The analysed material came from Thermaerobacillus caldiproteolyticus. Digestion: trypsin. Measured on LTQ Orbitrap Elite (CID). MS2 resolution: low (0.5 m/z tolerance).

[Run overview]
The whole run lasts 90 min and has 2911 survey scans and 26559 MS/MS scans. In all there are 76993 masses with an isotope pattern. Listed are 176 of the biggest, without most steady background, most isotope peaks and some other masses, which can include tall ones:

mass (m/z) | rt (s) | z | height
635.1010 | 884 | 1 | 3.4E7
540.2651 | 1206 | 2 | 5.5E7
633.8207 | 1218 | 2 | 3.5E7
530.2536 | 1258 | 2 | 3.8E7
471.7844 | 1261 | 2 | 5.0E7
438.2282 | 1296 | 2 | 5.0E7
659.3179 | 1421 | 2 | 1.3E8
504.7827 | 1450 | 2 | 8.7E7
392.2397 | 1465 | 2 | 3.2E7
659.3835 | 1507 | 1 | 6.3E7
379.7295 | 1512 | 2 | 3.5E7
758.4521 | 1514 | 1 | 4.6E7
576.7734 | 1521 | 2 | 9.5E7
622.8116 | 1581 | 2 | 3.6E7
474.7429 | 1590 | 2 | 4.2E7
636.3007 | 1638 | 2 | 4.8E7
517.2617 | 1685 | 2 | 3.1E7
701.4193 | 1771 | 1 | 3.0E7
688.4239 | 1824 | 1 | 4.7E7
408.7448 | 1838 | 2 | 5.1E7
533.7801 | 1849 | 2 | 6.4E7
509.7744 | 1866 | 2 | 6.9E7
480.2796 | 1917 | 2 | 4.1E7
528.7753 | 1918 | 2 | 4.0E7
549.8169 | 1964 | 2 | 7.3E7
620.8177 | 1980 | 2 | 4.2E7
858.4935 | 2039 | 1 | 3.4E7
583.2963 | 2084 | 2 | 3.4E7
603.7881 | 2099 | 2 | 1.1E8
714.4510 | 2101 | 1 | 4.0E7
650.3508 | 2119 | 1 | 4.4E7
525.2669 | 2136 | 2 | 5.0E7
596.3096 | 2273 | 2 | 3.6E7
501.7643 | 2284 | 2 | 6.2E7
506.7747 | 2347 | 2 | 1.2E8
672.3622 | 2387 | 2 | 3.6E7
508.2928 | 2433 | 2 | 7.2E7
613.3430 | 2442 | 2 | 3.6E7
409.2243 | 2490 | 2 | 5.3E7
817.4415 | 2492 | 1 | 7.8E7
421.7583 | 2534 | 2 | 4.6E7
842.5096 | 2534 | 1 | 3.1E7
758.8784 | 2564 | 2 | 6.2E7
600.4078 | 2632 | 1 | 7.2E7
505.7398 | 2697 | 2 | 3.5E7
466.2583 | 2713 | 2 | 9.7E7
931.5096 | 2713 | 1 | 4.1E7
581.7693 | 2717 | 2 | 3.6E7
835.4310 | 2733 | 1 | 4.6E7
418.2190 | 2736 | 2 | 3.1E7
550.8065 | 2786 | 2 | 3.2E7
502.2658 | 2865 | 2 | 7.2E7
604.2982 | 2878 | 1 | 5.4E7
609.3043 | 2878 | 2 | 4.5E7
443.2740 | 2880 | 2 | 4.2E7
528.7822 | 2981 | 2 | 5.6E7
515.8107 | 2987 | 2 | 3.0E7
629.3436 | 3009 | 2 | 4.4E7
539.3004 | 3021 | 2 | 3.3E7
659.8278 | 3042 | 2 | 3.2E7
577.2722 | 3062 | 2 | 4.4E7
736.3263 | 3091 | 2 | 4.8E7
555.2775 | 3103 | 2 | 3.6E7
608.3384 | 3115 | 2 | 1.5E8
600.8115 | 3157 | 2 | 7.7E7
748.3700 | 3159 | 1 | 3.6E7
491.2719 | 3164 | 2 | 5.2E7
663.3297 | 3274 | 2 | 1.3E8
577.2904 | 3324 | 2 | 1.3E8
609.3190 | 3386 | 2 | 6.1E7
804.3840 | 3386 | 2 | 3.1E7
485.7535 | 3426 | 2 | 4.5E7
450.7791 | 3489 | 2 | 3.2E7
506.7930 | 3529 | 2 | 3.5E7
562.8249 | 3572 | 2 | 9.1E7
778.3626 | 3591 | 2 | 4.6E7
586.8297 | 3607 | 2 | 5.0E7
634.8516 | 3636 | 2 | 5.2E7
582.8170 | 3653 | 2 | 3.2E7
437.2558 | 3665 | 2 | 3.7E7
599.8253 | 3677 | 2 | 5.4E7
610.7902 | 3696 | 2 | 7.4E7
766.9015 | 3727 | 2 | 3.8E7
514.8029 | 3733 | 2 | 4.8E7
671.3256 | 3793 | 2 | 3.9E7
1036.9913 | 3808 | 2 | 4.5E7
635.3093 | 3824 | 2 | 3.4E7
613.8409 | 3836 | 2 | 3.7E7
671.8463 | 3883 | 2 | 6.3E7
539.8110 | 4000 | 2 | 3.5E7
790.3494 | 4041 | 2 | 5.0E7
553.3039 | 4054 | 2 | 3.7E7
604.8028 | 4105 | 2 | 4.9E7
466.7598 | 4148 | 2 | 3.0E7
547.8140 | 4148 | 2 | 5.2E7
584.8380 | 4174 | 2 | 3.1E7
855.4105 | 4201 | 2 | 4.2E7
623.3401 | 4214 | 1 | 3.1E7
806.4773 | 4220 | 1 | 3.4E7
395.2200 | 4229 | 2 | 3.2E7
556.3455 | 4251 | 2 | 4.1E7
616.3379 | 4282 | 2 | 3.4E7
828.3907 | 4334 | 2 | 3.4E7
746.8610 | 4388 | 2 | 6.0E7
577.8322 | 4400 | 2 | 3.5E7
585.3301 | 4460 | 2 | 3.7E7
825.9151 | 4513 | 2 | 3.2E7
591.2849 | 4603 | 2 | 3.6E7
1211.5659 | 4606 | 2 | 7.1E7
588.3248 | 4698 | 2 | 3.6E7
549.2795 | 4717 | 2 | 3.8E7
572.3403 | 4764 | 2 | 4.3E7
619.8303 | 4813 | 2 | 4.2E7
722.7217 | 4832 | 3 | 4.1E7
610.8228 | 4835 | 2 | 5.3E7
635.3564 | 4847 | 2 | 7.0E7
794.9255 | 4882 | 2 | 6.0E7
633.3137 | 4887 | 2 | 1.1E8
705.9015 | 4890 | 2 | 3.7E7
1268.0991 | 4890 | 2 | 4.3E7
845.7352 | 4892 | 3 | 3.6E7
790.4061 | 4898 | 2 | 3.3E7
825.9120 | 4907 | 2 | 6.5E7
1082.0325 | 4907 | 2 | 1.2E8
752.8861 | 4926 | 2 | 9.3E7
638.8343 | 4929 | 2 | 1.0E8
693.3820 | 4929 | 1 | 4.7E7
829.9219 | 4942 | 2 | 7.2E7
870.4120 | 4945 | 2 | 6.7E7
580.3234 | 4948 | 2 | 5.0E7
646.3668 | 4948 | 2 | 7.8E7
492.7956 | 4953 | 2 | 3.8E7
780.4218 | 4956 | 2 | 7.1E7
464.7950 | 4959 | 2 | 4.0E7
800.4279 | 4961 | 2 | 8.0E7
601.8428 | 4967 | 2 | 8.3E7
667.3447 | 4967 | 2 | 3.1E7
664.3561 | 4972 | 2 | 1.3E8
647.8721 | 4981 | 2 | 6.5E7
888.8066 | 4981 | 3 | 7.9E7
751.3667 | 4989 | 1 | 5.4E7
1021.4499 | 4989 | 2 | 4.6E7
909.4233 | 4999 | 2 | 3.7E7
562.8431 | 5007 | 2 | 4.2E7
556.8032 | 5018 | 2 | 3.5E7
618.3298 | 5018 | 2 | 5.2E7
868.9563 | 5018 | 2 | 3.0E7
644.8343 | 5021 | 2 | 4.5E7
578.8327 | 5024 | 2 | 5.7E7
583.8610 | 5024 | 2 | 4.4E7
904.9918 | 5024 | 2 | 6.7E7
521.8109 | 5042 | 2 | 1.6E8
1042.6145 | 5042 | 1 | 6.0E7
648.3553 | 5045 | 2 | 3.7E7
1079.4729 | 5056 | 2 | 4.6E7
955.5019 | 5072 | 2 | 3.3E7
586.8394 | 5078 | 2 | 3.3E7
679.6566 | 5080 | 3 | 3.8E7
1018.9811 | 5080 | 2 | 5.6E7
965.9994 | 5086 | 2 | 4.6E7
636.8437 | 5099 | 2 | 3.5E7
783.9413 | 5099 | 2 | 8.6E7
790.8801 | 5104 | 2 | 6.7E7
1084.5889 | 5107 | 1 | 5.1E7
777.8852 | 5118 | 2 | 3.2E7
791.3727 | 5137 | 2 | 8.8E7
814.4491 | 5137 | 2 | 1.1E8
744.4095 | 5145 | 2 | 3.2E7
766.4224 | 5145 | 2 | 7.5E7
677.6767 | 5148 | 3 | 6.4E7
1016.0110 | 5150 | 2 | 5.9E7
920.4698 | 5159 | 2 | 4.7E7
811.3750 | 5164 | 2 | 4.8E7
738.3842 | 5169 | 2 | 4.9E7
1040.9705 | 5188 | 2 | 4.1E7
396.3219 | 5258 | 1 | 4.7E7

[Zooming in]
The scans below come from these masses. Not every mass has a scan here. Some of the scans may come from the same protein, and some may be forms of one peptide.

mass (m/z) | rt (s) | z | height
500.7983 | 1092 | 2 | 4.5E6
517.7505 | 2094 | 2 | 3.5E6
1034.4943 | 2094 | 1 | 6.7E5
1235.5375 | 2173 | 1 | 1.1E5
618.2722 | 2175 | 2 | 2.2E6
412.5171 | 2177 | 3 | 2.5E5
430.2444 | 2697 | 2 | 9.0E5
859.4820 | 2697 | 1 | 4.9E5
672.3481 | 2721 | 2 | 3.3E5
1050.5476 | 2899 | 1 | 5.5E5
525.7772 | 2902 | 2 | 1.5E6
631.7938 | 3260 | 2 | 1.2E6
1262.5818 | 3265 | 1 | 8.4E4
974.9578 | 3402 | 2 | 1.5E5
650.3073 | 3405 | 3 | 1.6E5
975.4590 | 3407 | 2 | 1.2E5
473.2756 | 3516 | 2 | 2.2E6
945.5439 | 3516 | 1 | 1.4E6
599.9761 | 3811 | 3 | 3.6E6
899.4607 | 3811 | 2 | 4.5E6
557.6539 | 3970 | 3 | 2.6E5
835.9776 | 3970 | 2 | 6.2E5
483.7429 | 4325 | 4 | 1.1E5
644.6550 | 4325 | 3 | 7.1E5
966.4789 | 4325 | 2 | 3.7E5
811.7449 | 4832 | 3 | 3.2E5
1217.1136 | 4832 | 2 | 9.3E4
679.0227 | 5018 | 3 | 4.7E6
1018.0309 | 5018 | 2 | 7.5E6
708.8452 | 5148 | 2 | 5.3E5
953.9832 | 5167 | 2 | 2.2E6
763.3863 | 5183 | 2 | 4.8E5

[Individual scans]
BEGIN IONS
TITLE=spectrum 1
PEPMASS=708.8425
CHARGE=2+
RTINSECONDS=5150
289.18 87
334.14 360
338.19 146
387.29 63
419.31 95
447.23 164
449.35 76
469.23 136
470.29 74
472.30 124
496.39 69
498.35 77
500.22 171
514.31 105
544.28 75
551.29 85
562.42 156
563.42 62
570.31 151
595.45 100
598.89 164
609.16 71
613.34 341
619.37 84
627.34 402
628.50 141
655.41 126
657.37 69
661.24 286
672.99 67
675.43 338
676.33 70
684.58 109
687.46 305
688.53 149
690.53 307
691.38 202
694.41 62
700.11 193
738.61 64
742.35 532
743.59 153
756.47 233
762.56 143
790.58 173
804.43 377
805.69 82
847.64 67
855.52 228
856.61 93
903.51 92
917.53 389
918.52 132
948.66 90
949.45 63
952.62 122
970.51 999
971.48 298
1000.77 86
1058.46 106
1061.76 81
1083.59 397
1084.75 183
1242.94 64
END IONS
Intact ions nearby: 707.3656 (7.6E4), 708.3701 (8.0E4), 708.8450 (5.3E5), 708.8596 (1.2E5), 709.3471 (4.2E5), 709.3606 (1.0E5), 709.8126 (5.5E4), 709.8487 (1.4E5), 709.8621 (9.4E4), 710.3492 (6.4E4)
Likeliest peptide: GYLIDLDGTMYR
Posterior probability: 99%
Other possibilities: nothing close
Marked peaks: 334.14 = b3, 338.19 = y2, 419.31 = a4, 447.23 = b4, 469.23 = y3, 544.28 = b5-H2O, 562.42 = b5, 563.42 = b5 isotope, 570.31 = y4, 598.89 = y10++, 627.34 = y5, 628.50 = y5 isotope, 657.37 = b6-H2O, 675.43 = b6, 676.33 = b6 isotope, 700.11 = precursor-H2O++, 742.35 = y6, 790.58 = b7, 847.64 = b8, 855.52 = y7, 856.61 = y7 isotope, 948.66 = b9, 970.51 = y8, 971.48 = y8 isotope, 1083.59 = y9, 1084.75 = y9 isotope

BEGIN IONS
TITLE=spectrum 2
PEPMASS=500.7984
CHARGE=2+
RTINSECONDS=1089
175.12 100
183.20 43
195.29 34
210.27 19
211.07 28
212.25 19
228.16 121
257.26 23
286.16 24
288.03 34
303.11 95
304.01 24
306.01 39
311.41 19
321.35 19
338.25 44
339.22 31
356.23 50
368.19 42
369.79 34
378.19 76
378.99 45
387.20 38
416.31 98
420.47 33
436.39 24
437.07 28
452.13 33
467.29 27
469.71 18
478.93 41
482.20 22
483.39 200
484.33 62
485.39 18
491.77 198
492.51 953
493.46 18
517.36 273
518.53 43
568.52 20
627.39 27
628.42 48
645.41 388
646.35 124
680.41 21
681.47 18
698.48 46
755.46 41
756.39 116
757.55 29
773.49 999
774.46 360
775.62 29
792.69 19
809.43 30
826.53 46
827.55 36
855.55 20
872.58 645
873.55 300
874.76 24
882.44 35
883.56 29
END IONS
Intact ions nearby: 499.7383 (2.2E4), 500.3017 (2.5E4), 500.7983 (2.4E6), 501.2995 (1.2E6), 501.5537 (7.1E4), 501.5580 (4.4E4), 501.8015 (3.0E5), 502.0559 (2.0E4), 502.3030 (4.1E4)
Likeliest peptide: KVQQTLQR
Posterior probability: 99%
Other possibilities: nothing close
Marked peaks: 175.12 = y1, 228.16 = b2, 286.16 = y2-NH3, 303.11 = y2, 338.25 = b3-H2O, 356.23 = b3, 416.31 = y3, 467.29 = b4-NH3, 484.33 = b4, 485.39 = b4 isotope, 491.77 = precursor-H2O++, 517.36 = y4, 518.53 = y4 isotope, 627.39 = y5-H2O, 628.42 = y5-NH3, 645.41 = y5, 646.35 = y5 isotope, 680.41 = b6-H2O, 698.48 = b6, 755.46 = y6-H2O, 756.39 = y6-NH3, 757.55 = y6-NH3 isotope, 773.49 = y6, 774.46 = y6 isotope, 809.43 = b7-NH3, 826.53 = b7, 872.58 = y7, 873.55 = y7 isotope

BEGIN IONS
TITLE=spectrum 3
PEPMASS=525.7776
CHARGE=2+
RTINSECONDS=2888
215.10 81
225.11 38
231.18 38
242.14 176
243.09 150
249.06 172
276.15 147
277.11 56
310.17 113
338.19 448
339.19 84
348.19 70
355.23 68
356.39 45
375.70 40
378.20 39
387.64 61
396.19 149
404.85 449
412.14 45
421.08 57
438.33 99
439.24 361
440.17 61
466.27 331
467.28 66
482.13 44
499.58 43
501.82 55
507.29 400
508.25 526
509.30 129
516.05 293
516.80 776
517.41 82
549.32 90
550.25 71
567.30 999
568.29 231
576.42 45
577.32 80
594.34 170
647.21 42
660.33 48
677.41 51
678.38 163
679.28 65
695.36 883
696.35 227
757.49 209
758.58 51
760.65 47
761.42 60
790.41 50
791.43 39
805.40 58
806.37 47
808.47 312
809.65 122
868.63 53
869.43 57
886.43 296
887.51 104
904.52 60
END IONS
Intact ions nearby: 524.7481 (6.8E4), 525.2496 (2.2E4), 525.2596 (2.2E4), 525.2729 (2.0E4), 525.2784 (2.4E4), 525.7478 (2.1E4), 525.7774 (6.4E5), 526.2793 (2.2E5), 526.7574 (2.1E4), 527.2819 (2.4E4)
Likeliest peptide: ELLQQYEK
Posterior probability: 98%
Other possibilities: nothing close
Marked peaks: 215.10 = a2, 225.11 = b2-H2O, 276.15 = y2, 338.19 = b3-H2O, 348.19 = y5++, 404.85 = y6++, 439.24 = y3, 440.17 = y3 isotope, 466.27 = b4-H2O, 516.80 = precursor-H2O++, 549.32 = y4-H2O, 567.30 = y4, 568.29 = y4 isotope, 594.34 = b5-H2O, 677.41 = y5-H2O, 678.38 = y5-NH3, 679.28 = y5-NH3 isotope, 695.36 = y5, 696.35 = y5 isotope, 757.49 = b6-H2O, 758.58 = b6-H2O isotope, 790.41 = y6-H2O, 808.47 = y6, 809.65 = y6 isotope, 886.43 = b7-H2O, 887.51 = b7-H2O isotope

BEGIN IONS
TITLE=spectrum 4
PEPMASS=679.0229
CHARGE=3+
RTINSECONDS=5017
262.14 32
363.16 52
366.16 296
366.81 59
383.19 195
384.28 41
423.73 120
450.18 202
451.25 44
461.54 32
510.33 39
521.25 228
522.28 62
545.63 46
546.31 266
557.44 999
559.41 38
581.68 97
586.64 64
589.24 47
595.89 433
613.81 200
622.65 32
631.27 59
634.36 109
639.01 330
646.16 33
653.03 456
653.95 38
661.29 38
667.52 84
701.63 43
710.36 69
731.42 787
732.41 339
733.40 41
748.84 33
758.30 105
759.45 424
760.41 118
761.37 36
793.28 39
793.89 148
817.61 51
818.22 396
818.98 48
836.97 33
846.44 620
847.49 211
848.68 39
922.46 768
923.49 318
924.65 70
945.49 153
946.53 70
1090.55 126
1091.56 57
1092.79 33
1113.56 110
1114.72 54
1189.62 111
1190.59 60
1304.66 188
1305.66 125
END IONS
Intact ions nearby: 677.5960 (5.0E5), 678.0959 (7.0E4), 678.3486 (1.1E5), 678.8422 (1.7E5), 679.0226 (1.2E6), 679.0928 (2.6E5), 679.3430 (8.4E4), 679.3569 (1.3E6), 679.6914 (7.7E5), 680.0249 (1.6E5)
Likeliest peptide: KLSEMGIYPAVDPLASTSR
Posterior probability: 99%
Other possibilities: nothing close
Marked peaks: 262.14 = y2, 363.16 = y3, 366.16 = y7++, 423.73 = y8++, 450.18 = y4, 451.25 = y4 isotope, 510.33 = b9++, 521.25 = y5, 522.28 = y5 isotope, 557.44 = y11++, 589.24 = b5, 634.36 = y6, 639.01 = y12++, 653.03 = b12++, 731.42 = y7, 732.41 = y7 isotope, 748.84 = b14-H2O++, 758.30 = b14++, 759.45 = b7, 760.41 = b7 isotope, 793.89 = b15++, 836.97 = b16++, 846.44 = y8, 847.49 = y8 isotope, 922.46 = b8, 923.49 = b8 isotope, 945.49 = y9, 946.53 = y9 isotope, 1090.55 = b10, 1091.56 = b10 isotope, 1113.56 = y11, 1114.72 = y11 isotope, 1189.62 = b11, 1190.59 = b11 isotope, 1304.66 = b12, 1305.66 = b12 isotope

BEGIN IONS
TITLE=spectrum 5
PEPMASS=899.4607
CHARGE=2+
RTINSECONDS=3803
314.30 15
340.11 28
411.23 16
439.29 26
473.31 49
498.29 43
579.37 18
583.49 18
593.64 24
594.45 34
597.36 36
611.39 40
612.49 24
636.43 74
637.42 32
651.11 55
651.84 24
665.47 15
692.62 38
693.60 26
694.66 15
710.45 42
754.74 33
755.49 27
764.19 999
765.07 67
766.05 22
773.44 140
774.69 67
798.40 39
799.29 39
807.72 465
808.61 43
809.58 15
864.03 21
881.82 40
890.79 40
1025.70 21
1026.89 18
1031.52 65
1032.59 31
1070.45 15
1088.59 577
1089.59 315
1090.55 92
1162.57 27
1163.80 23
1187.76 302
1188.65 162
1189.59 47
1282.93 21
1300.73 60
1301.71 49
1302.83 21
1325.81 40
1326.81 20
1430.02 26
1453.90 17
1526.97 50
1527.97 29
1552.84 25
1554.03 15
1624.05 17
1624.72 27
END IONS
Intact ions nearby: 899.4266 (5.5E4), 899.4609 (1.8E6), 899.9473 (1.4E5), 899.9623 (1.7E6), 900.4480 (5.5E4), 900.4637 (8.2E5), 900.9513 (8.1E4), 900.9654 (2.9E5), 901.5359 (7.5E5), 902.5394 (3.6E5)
Likeliest peptide: ALSPEIVGEEHYQVAR
Posterior probability: 99%
Other possibilities: nothing close
Marked peaks: 473.31 = y4, 498.29 = b5, 611.39 = b6, 636.43 = y5, 637.42 = y5 isotope, 651.11 = y11++, 710.45 = b7, 764.19 = y13++, 773.44 = y6, 807.72 = y14++, 864.03 = y15++, 1025.70 = b10, 1026.89 = b10 isotope, 1031.52 = y8, 1032.59 = y8 isotope, 1088.59 = y9, 1089.59 = y9 isotope, 1162.57 = b11, 1187.76 = y10, 1188.65 = y10 isotope, 1300.73 = y11, 1301.71 = y11 isotope, 1325.81 = b12, 1326.81 = b12 isotope, 1552.84 = b14, 1554.03 = b14 isotope

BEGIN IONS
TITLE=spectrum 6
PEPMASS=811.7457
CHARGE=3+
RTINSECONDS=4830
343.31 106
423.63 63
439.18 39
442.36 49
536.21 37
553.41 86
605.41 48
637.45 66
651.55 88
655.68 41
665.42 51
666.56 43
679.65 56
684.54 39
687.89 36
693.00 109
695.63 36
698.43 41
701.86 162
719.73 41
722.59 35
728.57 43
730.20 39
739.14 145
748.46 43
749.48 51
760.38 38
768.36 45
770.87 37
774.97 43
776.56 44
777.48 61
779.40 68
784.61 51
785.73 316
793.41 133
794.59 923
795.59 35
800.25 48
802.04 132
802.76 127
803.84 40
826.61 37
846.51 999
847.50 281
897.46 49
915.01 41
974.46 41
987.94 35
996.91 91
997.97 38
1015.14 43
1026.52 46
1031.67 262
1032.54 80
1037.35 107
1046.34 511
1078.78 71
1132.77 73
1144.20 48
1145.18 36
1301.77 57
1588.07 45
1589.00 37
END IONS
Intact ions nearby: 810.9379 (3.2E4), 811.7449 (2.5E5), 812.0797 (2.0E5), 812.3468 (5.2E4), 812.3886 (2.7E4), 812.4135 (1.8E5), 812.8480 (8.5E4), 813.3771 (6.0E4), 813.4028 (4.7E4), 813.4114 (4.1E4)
Likeliest peptide: LSQNFHVAEQFTGQPGSYVPVK
Posterior probability: 99%
Other possibilities: nothing close
Marked peaks: 343.31 = y3, 442.36 = y4, 605.41 = y5, 651.55 = b11++, 693.00 = b12-H2O++, 701.86 = b12++, 739.14 = y20-H2O+++, 749.48 = y7, 785.73 = b14-H2O++, 794.59 = b14++, 826.61 = b7, 846.51 = y8, 847.50 = y8 isotope, 897.46 = b8, 915.01 = b17++, 996.91 = b18++, 1026.52 = b9, 1031.67 = y10, 1032.54 = y10 isotope, 1037.35 = b19-H2O++, 1046.34 = b19++, 1132.77 = y11, 1144.20 = b21++, 1301.77 = b11

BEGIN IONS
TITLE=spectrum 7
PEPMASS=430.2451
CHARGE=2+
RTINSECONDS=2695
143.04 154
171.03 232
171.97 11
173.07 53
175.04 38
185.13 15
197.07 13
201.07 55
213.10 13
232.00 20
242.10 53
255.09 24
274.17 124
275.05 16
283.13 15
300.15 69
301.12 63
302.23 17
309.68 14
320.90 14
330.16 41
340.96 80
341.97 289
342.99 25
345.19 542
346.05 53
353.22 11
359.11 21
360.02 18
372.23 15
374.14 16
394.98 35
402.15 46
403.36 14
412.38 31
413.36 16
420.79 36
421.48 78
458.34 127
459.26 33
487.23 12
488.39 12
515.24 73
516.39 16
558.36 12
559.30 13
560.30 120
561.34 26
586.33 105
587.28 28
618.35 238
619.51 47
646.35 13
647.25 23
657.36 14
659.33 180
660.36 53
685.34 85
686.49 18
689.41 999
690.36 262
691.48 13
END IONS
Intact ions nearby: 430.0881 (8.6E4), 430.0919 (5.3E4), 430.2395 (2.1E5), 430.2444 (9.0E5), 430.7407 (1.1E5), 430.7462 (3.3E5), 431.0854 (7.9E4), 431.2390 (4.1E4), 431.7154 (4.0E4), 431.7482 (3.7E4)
Likeliest peptide: AVAC[Carbamidomethyl]LAVR
Posterior probability: 99%
Other possibilities: nothing close
Marked peaks: 143.04 = a2, 171.03 = b2, 175.04 = y1, 242.10 = b3, 274.17 = y2, 345.19 = y3, 402.15 = b4, 458.34 = y4, 459.26 = y4 isotope, 515.24 = b5, 516.39 = b5 isotope, 586.33 = b6, 587.28 = b6 isotope, 618.35 = y5, 619.51 = y5 isotope, 685.34 = b7, 686.49 = b7 isotope, 689.41 = y6, 690.36 = y6 isotope

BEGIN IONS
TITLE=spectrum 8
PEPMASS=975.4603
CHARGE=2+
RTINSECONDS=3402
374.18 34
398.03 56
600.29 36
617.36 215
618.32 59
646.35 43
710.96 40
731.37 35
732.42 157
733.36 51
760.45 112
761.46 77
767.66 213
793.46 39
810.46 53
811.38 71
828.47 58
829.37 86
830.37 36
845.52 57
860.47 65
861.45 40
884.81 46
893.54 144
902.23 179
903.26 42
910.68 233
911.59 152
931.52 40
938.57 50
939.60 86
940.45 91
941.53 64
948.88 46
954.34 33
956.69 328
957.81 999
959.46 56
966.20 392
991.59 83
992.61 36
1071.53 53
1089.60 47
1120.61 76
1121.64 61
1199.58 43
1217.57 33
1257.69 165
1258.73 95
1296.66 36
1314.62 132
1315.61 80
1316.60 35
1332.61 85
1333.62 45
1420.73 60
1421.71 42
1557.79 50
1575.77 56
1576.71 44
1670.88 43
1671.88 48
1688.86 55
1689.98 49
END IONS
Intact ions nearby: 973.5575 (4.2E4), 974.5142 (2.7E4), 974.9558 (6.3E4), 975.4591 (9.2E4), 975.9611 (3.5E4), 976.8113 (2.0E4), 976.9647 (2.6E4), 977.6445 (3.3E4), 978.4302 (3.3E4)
Likeliest peptide: EGNDLYHEMKDSGVINK isolated at M+1
Posterior probability: 99%
Other possibilities: nothing close
Marked peaks: 374.18 = y3, 617.36 = y6, 618.32 = y6 isotope, 710.96 = y12++, 732.42 = y7, 733.36 = y7 isotope, 767.66 = y13++, 811.38 = b7-H2O, 829.37 = b7, 830.37 = b7 isotope, 860.47 = y8, 861.45 = y8 isotope, 910.68 = y16++, 940.45 = b8-H2O, 966.20 = precursor-H2O++, 991.59 = y9, 992.61 = y9 isotope, 1071.53 = b9-H2O, 1089.60 = b9, 1120.61 = y10, 1121.64 = y10 isotope, 1199.58 = b10-H2O, 1217.57 = b10, 1257.69 = y11, 1258.73 = y11 isotope, 1314.62 = b11-H2O, 1332.61 = b11, 1333.62 = b11 isotope, 1420.73 = y12, 1421.71 = y12 isotope, 1557.79 = b14-H2O, 1575.77 = b14, 1576.71 = b14 isotope, 1670.88 = b15-H2O, 1671.88 = b15-NH3, 1688.86 = b15, 1689.98 = b15 isotope

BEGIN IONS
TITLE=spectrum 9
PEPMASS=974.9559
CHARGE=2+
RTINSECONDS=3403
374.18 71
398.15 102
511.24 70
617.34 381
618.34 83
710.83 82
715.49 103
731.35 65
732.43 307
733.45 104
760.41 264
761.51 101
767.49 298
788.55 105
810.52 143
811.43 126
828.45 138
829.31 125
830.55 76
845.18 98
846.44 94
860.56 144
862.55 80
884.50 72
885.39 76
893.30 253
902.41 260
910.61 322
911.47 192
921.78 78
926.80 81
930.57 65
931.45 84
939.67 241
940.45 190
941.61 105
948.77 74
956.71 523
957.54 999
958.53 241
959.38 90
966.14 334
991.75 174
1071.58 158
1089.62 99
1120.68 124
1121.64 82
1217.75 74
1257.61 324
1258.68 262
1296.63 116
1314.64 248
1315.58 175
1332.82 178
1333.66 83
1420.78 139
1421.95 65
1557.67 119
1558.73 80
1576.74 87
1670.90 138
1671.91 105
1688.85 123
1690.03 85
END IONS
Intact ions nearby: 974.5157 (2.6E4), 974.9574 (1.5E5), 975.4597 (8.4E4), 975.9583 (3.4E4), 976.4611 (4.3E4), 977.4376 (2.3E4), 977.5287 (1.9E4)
Likeliest peptide: EGNDLYHEMKDSGVINK
Posterior probability: 99%
Other possibilities: nothing close
Marked peaks: 374.18 = y3, 398.15 = b4-H2O, 511.24 = b5-H2O, 617.34 = y6, 618.34 = y6 isotope, 715.49 = y7-NH3, 732.43 = y7, 733.45 = y7 isotope, 767.49 = y13++, 788.55 = b14++, 845.18 = b15++, 860.56 = y8, 910.61 = y16++, 930.57 = a8, 966.14 = precursor-H2O++, 991.75 = y9, 1071.58 = b9-H2O, 1089.62 = b9, 1120.68 = y10, 1121.64 = y10 isotope, 1217.75 = b10, 1257.61 = y11, 1258.68 = y11 isotope, 1314.64 = b11-H2O, 1332.82 = b11, 1333.66 = b11 isotope, 1420.78 = y12, 1421.95 = y12 isotope, 1557.67 = b14-H2O, 1670.90 = b15-H2O, 1671.91 = b15-H2O isotope, 1688.85 = b15, 1690.03 = b15 isotope

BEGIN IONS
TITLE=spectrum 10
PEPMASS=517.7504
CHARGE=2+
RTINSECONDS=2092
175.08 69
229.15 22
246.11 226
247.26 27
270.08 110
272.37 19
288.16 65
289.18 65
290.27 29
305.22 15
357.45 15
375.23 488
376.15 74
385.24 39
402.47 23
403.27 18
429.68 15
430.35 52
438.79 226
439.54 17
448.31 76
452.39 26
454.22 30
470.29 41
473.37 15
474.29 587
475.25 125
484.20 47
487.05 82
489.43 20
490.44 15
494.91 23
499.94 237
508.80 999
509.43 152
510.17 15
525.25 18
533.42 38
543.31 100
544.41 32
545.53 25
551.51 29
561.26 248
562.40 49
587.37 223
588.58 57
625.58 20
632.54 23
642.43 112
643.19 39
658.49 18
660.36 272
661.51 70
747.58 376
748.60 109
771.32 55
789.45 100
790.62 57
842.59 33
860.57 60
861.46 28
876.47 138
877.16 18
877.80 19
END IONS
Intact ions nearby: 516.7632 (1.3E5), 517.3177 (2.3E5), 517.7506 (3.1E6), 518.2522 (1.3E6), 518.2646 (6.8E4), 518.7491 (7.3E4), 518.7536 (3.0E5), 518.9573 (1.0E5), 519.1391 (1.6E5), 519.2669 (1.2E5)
Likeliest peptide: GTEC[Carbamidomethyl]IVEAR
Posterior probability: 99%
Other possibilities: nothing close
Marked peaks: 175.08 = y1, 246.11 = y2, 270.08 = b3-H2O, 288.16 = b3, 375.23 = y3, 376.15 = y3 isotope, 438.79 = y7++, 448.31 = b4, 474.29 = y4, 475.25 = y4 isotope, 489.43 = y8++, 508.80 = precursor-H2O++, 543.31 = b5-H2O, 544.41 = b5-H2O isotope, 561.26 = b5, 562.40 = b5 isotope, 587.37 = y5, 642.43 = b6-H2O, 660.36 = b6, 661.51 = b6 isotope, 747.58 = y6, 748.60 = y6 isotope, 771.32 = b7-H2O, 789.45 = b7, 790.62 = b7 isotope, 876.47 = y7

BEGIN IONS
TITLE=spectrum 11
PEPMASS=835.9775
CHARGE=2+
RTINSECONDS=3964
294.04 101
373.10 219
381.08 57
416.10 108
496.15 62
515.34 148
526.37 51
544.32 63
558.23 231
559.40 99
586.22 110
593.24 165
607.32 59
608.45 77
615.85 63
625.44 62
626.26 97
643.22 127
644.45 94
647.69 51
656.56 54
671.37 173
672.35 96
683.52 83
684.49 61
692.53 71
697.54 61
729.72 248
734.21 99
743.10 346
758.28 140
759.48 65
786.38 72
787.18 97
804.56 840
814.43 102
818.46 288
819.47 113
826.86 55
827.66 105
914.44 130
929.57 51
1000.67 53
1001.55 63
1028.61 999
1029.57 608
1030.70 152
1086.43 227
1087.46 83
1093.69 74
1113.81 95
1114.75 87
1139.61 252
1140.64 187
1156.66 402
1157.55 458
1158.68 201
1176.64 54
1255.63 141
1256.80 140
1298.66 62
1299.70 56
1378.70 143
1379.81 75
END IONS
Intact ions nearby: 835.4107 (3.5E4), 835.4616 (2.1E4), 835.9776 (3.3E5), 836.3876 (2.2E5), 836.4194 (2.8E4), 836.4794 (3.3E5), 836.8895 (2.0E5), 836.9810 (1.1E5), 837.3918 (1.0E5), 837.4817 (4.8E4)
Likeliest peptide: VSTQVQPIFIGKPEK
Posterior probability: 99%
Other possibilities: nothing close
Marked peaks: 373.10 = y3, 416.10 = b4, 515.34 = b5, 558.23 = y5, 559.40 = y5 isotope, 625.44 = b6-H2O, 626.26 = b6-NH3, 643.22 = b6, 671.37 = y6, 672.35 = y6 isotope, 683.52 = y12-H2O++, 692.53 = y12++, 743.10 = y13++, 786.38 = y14++, 818.46 = y7, 819.47 = y7 isotope, 826.86 = precursor-H2O++, 914.44 = y8-NH3, 1000.67 = b9, 1028.61 = y9, 1029.57 = y9 isotope, 1113.81 = b10, 1139.61 = y10-NH3, 1140.64 = y10-NH3 isotope, 1156.66 = y10, 1255.63 = y11, 1256.80 = y11 isotope, 1298.66 = b12, 1299.70 = b12 isotope, 1378.70 = b13-NH3, 1379.81 = b13-NH3 isotope

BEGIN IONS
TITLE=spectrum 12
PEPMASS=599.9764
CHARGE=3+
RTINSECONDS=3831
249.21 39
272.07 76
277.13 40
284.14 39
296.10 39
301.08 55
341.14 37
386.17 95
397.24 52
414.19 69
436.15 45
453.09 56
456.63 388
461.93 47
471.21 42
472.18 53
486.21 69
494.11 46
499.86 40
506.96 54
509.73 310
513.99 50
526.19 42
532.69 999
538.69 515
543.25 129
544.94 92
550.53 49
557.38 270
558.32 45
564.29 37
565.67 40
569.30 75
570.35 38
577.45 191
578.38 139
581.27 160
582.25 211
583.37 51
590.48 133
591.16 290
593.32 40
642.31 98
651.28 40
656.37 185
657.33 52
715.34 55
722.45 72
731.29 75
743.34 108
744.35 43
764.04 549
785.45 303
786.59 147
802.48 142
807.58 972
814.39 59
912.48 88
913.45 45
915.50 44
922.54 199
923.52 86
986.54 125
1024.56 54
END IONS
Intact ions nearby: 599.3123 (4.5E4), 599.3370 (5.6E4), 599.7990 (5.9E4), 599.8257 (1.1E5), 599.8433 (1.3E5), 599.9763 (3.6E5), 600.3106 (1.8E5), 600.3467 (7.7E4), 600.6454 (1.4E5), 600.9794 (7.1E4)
Likeliest peptide: ALSPEIVGEEHYQVAR
Posterior probability: 90%
Other possibilities: nothing close
Marked peaks: 272.07 = b3, 509.73 = y13+++, 538.69 = y14+++, 544.94 = y9++, 582.25 = b11++, 593.32 = b6-H2O, 642.31 = y11-NH3++ or y11-H2O++, 715.34 = y12++, 764.04 = y13++, 807.58 = y14++

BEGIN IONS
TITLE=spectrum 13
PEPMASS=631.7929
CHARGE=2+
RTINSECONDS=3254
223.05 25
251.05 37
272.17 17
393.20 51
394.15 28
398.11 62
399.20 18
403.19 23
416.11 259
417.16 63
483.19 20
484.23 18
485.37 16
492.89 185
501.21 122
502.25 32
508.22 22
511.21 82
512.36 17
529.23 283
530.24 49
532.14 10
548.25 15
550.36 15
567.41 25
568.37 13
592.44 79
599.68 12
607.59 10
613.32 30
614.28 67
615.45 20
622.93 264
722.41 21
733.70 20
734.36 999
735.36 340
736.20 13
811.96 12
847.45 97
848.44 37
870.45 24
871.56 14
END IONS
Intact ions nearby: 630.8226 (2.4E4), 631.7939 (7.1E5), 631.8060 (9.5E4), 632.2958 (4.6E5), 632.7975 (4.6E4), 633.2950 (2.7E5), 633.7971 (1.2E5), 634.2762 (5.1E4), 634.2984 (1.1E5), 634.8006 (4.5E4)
Likeliest peptide: YDHIPEDAFR
Posterior probability: 99%
Other possibilities: nothing close
Marked peaks: 251.05 = a2, 393.20 = y3, 398.11 = b3-H2O, 399.20 = b3-H2O isotope, 416.11 = b3, 417.16 = b3 isotope, 492.89 = y8++, 501.21 = a4, 508.22 = y4, 511.21 = b4-H2O, 512.36 = b4-H2O isotope, 529.23 = b4, 530.24 = b4 isotope, 622.93 = precursor-H2O++, 734.36 = y6, 735.36 = y6 isotope, 847.45 = y7, 848.44 = y7 isotope, 870.45 = b7, 871.56 = b7 isotope

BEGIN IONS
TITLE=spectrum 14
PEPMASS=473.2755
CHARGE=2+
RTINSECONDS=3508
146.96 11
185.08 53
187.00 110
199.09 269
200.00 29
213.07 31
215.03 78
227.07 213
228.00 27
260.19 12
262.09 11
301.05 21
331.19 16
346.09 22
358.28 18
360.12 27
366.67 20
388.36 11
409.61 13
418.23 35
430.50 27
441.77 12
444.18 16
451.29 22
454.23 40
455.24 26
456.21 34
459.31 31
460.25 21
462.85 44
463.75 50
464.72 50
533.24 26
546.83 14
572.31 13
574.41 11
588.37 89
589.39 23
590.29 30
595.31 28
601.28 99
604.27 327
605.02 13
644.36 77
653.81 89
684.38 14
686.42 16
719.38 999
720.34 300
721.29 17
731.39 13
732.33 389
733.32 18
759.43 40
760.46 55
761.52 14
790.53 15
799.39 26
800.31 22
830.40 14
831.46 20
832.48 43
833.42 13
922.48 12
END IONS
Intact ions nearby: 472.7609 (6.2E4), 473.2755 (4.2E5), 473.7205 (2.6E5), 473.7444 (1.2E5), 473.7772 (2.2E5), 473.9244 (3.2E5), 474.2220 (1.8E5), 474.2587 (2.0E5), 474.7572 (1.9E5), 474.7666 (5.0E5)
Likeliest peptide: IIMEQALK
Posterior probability: 99%
Other possibilities: nothing close
Marked peaks: 199.09 = a2, 227.07 = b2, 588.37 = y5, 589.39 = y5 isotope, 686.42 = b6, 719.38 = y6, 720.34 = y6 isotope, 799.39 = b7, 832.48 = y7, 833.42 = y7 isotope

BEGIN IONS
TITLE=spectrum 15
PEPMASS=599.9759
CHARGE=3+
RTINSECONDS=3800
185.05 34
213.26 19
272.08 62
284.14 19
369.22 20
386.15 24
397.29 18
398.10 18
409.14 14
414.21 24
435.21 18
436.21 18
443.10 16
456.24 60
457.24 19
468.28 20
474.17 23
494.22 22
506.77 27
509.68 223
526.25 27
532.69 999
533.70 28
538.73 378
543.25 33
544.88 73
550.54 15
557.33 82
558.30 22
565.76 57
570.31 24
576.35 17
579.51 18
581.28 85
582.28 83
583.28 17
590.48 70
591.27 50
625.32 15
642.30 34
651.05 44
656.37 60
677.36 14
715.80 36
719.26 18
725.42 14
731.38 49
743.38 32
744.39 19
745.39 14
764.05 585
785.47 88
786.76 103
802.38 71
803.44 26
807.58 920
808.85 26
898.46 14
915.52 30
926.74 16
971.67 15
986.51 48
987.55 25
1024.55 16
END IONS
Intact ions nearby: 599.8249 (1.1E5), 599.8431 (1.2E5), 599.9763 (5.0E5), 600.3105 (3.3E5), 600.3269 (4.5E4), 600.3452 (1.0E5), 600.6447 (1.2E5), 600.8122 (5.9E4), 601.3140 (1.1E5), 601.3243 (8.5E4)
Same neutral mass as scan 5, at another charge and at about the same time. Shared peaks include that scan's y11++, y13++ and y14++.
Likeliest peptide: ALSPEIVGEEHYQVAR
Posterior probability: 90%
Other possibilities: nothing close
Marked peaks: 185.05 = b2, 272.08 = b3, 456.24 = y4-NH3, 457.24 = y4-NH3 isotope, 509.68 = y13+++, 532.69 = y14-H2O+++, 538.73 = y14+++, 544.88 = y9++, 651.05 = y11++, 764.05 = y13++, 807.58 = y14++

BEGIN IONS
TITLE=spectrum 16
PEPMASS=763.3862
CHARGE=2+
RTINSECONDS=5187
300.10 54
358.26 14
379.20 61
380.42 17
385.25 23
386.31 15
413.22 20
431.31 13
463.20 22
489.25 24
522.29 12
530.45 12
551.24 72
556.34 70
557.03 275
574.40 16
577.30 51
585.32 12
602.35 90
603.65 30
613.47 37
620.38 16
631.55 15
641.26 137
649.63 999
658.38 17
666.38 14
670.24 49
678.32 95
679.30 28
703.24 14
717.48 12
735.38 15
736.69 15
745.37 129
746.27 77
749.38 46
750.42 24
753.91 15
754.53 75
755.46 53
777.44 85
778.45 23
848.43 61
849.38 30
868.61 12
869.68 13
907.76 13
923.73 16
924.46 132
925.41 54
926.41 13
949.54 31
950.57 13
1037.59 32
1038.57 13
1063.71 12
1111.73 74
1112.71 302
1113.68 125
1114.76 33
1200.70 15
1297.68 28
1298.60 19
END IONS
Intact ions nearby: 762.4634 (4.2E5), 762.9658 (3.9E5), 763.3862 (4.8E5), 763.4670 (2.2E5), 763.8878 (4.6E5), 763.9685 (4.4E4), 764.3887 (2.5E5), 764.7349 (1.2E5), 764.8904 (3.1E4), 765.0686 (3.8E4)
Likeliest peptide: DIPYLFVTNNSSR
Posterior probability: 99%
Other possibilities: nothing close
Marked peaks: 463.20 = y4, 489.25 = b4, 577.30 = y5, 602.35 = b5, 649.63 = y11++, 678.32 = y6, 679.30 = y6 isotope, 749.38 = b6, 750.42 = b6 isotope, 754.53 = precursor-H2O++, 777.44 = y7, 778.45 = y7 isotope, 848.43 = b7, 849.38 = b7 isotope, 924.46 = y8, 925.41 = y8 isotope, 949.54 = b8, 950.57 = b8 isotope, 1037.59 = y9, 1038.57 = y9 isotope, 1297.68 = y11, 1298.60 = y11 isotope

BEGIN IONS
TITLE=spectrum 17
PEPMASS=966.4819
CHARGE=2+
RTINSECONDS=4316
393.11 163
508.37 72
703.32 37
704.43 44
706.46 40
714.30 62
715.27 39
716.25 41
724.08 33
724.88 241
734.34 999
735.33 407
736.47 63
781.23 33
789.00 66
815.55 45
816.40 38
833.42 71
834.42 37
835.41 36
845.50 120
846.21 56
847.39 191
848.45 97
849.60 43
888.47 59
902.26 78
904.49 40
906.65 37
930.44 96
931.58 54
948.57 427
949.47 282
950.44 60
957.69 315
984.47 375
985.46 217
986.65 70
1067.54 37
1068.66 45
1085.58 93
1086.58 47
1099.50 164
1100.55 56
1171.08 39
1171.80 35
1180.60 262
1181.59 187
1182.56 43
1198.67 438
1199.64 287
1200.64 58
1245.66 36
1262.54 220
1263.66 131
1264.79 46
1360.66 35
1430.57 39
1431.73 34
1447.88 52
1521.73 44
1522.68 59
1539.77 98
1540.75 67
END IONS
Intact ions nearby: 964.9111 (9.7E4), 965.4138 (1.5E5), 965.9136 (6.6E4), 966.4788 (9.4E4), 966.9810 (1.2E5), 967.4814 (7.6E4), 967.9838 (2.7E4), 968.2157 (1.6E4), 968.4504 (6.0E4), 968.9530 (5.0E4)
Against scan 13, the neutral mass is about 669.38 Da heavier. Recurring here: that scan's y3, y4, y6 and y7. Moved by the same mass: scan 13's b3 to 1085.58 (b9 here), b4 to 1198.67 (b10 here), b7 to 1539.77 (b13 here).
Likeliest peptide: EILEGKYDHIPEDAFR
Posterior probability: 99%
Other possibilities: nothing close
Marked peaks: 393.11 = y3, 508.37 = y4, 716.25 = y6-H2O, 734.34 = y6, 735.33 = y6 isotope, 789.00 = y13++, 815.55 = b7-H2O, 833.42 = b7, 834.42 = b7 isotope, 845.50 = y14++, 847.39 = y7, 848.45 = y7 isotope, 930.44 = b8-H2O, 948.57 = b8, 949.47 = b8 isotope, 957.69 = precursor-H2O++, 984.47 = y8, 985.46 = y8 isotope, 1067.54 = b9-H2O, 1085.58 = b9, 1086.58 = b9 isotope, 1099.50 = y9, 1100.55 = y9 isotope, 1180.60 = b10-H2O, 1198.67 = b10, 1199.64 = b10 isotope, 1262.54 = y10, 1263.66 = y10 isotope, 1430.57 = y12-NH3, 1431.73 = y12-NH3 isotope, 1521.73 = b13-H2O, 1522.68 = b13-NH3, 1539.77 = b13, 1540.75 = b13 isotope

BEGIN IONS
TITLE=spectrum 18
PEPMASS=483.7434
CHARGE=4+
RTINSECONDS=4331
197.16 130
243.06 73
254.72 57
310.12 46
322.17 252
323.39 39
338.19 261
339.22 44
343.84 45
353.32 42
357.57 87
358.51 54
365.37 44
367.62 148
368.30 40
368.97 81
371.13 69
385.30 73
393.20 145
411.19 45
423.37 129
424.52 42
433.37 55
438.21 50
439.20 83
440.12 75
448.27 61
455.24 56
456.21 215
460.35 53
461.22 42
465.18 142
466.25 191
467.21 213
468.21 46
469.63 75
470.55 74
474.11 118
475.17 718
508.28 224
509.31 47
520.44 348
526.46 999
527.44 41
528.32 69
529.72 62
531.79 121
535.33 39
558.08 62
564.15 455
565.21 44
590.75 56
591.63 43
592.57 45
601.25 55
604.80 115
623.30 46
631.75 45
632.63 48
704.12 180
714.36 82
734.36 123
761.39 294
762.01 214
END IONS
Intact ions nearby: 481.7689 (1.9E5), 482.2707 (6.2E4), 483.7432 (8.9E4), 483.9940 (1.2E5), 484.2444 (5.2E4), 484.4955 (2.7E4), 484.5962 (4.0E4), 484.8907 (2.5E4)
The same neutral mass as scan 17, in a different charge state and at about the same time. The peaks in common include that scan's y3, y4 and y6.
Likeliest peptide: EILEGKYDHIPEDAFR
Posterior probability: 99%
Other possibilities: nothing close
Marked peaks: 197.16 = y3++, 243.06 = b2, 322.17 = y2, 338.19 = b3-H2O, 367.62 = y6++ or y9+++, 393.20 = y3, 467.21 = b4-H2O, 468.21 = b4-H2O isotope, 475.17 = b8++, 508.28 = y4, 509.31 = y4 isotope, 520.44 = y13-H2O+++, 526.46 = y13+++, 564.15 = y14+++, 631.75 = y10++, 734.36 = y6, 761.39 = b13-H2O++

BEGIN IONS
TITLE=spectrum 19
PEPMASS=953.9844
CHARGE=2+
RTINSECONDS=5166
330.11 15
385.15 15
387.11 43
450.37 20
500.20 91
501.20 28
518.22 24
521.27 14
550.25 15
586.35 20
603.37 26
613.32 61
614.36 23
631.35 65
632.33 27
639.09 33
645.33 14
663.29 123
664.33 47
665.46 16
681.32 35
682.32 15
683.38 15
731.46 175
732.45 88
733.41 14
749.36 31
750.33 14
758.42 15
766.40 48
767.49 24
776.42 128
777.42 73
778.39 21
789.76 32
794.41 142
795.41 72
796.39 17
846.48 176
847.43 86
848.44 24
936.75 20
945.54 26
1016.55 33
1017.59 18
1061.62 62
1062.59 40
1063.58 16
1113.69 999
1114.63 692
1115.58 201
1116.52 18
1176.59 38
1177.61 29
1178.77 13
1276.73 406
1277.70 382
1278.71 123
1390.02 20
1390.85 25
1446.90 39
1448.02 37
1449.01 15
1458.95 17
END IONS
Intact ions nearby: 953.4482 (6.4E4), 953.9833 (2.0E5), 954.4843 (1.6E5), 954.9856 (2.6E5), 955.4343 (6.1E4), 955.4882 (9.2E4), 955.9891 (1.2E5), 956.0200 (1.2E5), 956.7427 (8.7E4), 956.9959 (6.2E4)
Against scan 4, this peptide measures about 128.09 Da lighter. Shared peaks include that scan's y5, y7, y8, y11 and y12++. Shifted by that mass: scan 4's b7 to 631.35 (b6 here), b8 to 794.41 (b7 here), b11 to 1061.62 (b10 here), b12 to 1176.59 (b11 here).
Likeliest peptide: LSEMGIYPAVDPLASTSR
Posterior probability: 99%
Other possibilities: nothing close
Marked peaks: 500.20 = b5-H2O, 501.20 = b5-H2O isotope, 518.22 = b5, 521.27 = y5, 603.37 = a6, 613.32 = b6-H2O, 631.35 = b6, 632.33 = b6 isotope, 639.09 = y12++, 731.46 = y7, 732.45 = y7 isotope, 766.40 = a7, 776.42 = b7-H2O, 794.41 = b7, 795.41 = b7 isotope, 846.48 = y8, 847.43 = y8 isotope, 1016.55 = y10, 1017.59 = y10 isotope, 1061.62 = b10, 1062.59 = b10 isotope, 1113.69 = y11, 1114.63 = y11 isotope, 1176.59 = b11, 1177.61 = b11 isotope, 1276.73 = y12, 1277.70 = y12 isotope, 1446.90 = y14, 1448.02 = y14 isotope

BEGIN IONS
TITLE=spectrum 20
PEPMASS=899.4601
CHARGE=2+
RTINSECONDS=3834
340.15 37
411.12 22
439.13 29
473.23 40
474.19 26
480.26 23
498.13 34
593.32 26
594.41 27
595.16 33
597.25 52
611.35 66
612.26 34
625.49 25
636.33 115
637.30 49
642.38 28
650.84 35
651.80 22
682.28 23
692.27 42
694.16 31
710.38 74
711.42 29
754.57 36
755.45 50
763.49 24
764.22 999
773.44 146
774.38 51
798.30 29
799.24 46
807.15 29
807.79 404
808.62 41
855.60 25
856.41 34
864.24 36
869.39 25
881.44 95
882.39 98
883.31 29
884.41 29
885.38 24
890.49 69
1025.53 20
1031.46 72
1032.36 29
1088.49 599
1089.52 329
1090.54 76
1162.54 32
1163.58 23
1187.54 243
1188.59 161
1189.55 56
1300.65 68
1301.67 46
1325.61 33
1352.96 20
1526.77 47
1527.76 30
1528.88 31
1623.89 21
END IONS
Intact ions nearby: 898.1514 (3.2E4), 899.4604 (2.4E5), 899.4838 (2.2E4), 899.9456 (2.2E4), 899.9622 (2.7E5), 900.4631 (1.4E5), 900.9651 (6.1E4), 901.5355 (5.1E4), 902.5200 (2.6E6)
The same neutral mass as scan 15, in a different charge state. Recurring here: that scan's y11++, y13++ and y14++.
Likeliest peptide: ALSPEIVGEEHYQVAR
Posterior probability: 99%
Other possibilities: nothing close
Marked peaks: 473.23 = y4, 480.26 = b5-H2O, 498.13 = b5, 593.32 = b6-H2O, 611.35 = b6, 612.26 = b6 isotope, 636.33 = y5, 637.30 = y5 isotope, 650.84 = y11++, 710.38 = b7, 711.42 = b7 isotope, 764.22 = y13++, 773.44 = y6, 774.38 = y6 isotope, 807.79 = y14++, 890.49 = precursor-H2O++, 1025.53 = b10, 1031.46 = y8, 1032.36 = y8 isotope, 1088.49 = y9, 1089.52 = y9 isotope, 1162.54 = b11, 1163.58 = b11 isotope, 1187.54 = y10, 1188.59 = y10 isotope, 1300.65 = y11, 1301.67 = y11 isotope, 1325.61 = b12, 1526.77 = y13, 1527.76 = y13 isotope, 1623.89 = b15

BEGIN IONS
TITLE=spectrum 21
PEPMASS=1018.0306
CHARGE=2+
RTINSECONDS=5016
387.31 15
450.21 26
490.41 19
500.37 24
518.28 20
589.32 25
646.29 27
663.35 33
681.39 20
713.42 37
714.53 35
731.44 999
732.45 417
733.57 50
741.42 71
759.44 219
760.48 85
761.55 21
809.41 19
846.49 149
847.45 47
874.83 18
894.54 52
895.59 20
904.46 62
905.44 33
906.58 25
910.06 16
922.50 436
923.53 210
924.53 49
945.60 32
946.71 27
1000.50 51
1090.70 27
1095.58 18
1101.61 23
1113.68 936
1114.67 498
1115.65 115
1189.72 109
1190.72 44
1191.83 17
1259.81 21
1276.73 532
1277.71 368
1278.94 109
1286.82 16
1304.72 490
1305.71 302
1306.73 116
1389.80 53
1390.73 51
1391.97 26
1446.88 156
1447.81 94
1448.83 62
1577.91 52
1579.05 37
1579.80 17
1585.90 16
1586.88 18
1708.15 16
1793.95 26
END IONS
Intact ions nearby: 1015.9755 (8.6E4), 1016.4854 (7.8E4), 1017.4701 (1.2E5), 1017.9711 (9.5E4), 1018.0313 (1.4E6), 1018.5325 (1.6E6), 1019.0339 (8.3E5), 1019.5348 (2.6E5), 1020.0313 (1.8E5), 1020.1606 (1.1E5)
Same neutral mass as scan 4, at another charge and at about the same time. Recurring here: scan 4's b10, b11, b12, y4, y7, y8, y9 and y11.
Likeliest peptide: KLSEMGIYPAVDPLASTSR
Posterior probability: 99%
Other possibilities: nothing close
Marked peaks: 450.21 = y4, 589.32 = b5, 646.29 = b6, 713.42 = y7-H2O, 731.44 = y7, 732.45 = y7 isotope, 741.42 = b7-H2O, 759.44 = b7, 760.48 = b7 isotope, 846.49 = y8, 847.45 = y8 isotope, 894.54 = a8, 904.46 = b8-H2O, 922.50 = b8, 923.53 = b8 isotope, 945.60 = y9, 1090.70 = b10, 1113.68 = y11, 1114.67 = y11 isotope, 1189.72 = b11, 1190.72 = b11 isotope, 1259.81 = y12-NH3, 1276.73 = y12, 1277.71 = y12 isotope, 1304.72 = b12, 1305.71 = b12 isotope, 1389.80 = y13, 1390.73 = y13 isotope, 1446.88 = y14, 1447.81 = y14 isotope, 1577.91 = y15, 1579.05 = y15 isotope, 1585.90 = b15, 1586.88 = b15 isotope, 1793.95 = y17

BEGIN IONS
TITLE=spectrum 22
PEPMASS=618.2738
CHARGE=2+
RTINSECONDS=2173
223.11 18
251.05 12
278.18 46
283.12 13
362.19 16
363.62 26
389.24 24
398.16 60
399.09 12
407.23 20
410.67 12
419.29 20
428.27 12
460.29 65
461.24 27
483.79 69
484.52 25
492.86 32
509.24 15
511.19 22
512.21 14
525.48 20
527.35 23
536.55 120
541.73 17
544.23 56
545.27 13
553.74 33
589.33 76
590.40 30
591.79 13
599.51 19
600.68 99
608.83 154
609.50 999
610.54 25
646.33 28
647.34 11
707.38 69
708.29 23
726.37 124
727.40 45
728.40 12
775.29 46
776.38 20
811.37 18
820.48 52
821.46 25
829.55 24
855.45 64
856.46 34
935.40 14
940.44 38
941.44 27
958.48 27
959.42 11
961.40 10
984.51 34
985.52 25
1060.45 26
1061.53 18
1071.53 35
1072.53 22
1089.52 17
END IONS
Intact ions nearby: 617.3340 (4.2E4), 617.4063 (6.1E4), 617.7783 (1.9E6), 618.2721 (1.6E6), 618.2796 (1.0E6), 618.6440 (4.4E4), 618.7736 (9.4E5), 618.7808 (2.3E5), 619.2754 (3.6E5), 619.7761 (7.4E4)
Compared with scan 9, this peptide measures about 713.36 Da lighter. Shifted by that mass, divided by the ion's charge: scan 9's y9 to 278.18 (y2 here), y10 to 407.23 (y3 here), y11 to 544.23 (y4 here), y12 to 707.38 (y5 here), y16++ to 553.74 (y9++ here).
Likeliest peptide: EGNDLYHEMK
Posterior probability: 99%
Other possibilities: nothing close
Marked peaks: 278.18 = y2, 389.24 = y3-H2O, 398.16 = b4-H2O, 407.23 = y3, 511.19 = b5-H2O, 527.35 = y4-NH3, 536.55 = b9-H2O++ or b9-NH3++, 544.23 = y4, 545.27 = y4 isotope, 553.74 = y9++, 609.50 = precursor-H2O++, 707.38 = y5, 708.29 = y5 isotope, 820.48 = y6, 821.46 = y6 isotope, 829.55 = b7, 940.44 = b8-H2O, 958.48 = b8, 959.42 = b8 isotope, 1071.53 = b9-H2O

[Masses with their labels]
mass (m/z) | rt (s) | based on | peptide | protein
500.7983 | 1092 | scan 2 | KVQQTLQR | atpD
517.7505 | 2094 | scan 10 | GTEC[Carbamidomethyl]IVEAR | Acid sugar phosphatase (A0A7V9Z7S7)
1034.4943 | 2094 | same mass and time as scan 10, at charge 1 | GTEC[Carbamidomethyl]IVEAR | Acid sugar phosphatase (A0A7V9Z7S7)
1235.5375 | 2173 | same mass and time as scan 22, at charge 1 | EGNDLYHEMK | atpD
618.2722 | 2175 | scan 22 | EGNDLYHEMK | atpD
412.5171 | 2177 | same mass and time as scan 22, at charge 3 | EGNDLYHEMK | atpD
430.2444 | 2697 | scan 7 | AVAC[Carbamidomethyl]LAVR | Acid sugar phosphatase (A0A7V9Z7S7)
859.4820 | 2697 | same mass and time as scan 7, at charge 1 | AVAC[Carbamidomethyl]LAVR | Acid sugar phosphatase (A0A7V9Z7S7)
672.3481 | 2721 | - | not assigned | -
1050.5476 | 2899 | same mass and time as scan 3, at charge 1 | ELLQQYEK | Acid sugar phosphatase (A0A7V9Z7S7)
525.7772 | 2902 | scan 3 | ELLQQYEK | Acid sugar phosphatase (A0A7V9Z7S7)
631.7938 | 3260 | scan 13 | YDHIPEDAFR | atpD
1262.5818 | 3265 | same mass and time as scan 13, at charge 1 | YDHIPEDAFR | atpD
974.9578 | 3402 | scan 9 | EGNDLYHEMKDSGVINK | atpD
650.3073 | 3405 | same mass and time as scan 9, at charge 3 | EGNDLYHEMKDSGVINK | atpD
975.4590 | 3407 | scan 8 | EGNDLYHEMKDSGVINK isolated at M+1 | atpD
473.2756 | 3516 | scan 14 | IIMEQALK | Acid sugar phosphatase (A0A7V9Z7S7)
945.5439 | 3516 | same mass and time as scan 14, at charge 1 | IIMEQALK | Acid sugar phosphatase (A0A7V9Z7S7)
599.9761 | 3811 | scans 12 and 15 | ALSPEIVGEEHYQVAR | atpD
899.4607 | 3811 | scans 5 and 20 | ALSPEIVGEEHYQVAR | atpD
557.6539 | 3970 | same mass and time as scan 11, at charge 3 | VSTQVQPIFIGKPEK | Acid sugar phosphatase (A0A7V9Z7S7)
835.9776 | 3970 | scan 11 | VSTQVQPIFIGKPEK | Acid sugar phosphatase (A0A7V9Z7S7)
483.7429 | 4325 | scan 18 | EILEGKYDHIPEDAFR | atpD
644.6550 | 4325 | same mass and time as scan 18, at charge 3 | EILEGKYDHIPEDAFR | atpD
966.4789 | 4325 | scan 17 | EILEGKYDHIPEDAFR | atpD
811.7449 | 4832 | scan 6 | LSQNFHVAEQFTGQPGSYVPVK | atpD
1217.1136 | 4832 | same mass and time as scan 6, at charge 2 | LSQNFHVAEQFTGQPGSYVPVK | atpD
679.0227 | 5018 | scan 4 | KLSEMGIYPAVDPLASTSR | atpD
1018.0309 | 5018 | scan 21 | KLSEMGIYPAVDPLASTSR | atpD
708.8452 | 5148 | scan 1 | GYLIDLDGTMYR | Acid sugar phosphatase (A0A7V9Z7S7)
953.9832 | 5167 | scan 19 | LSEMGIYPAVDPLASTSR | atpD
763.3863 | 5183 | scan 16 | DIPYLFVTNNSSR | Acid sugar phosphatase (A0A7V9Z7S7)

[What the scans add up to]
- Scans 1, 3, 7, 10, 11, 14 and 16: 7 peptides of Acid sugar phosphatase (HNR31_002427, A0A7V9Z7S7, Thermaerobacillus caldiproteolyticus). These scans cover residues 6-26, 36-48, 130-137, 170-192 and 233-240 of its 256 residues.
- Scans 2, 4, 5, 6, 8, 9, 12, 13, 15, 17, 18, 19, 20, 21 and 22: 9 peptides of ATP synthase subunit beta (atpD, A0A7V9Z5L1, Thermaerobacillus caldiproteolyticus). These scans cover residues 194-210, 334-376, 410-431 and 439-454 of its 473 residues.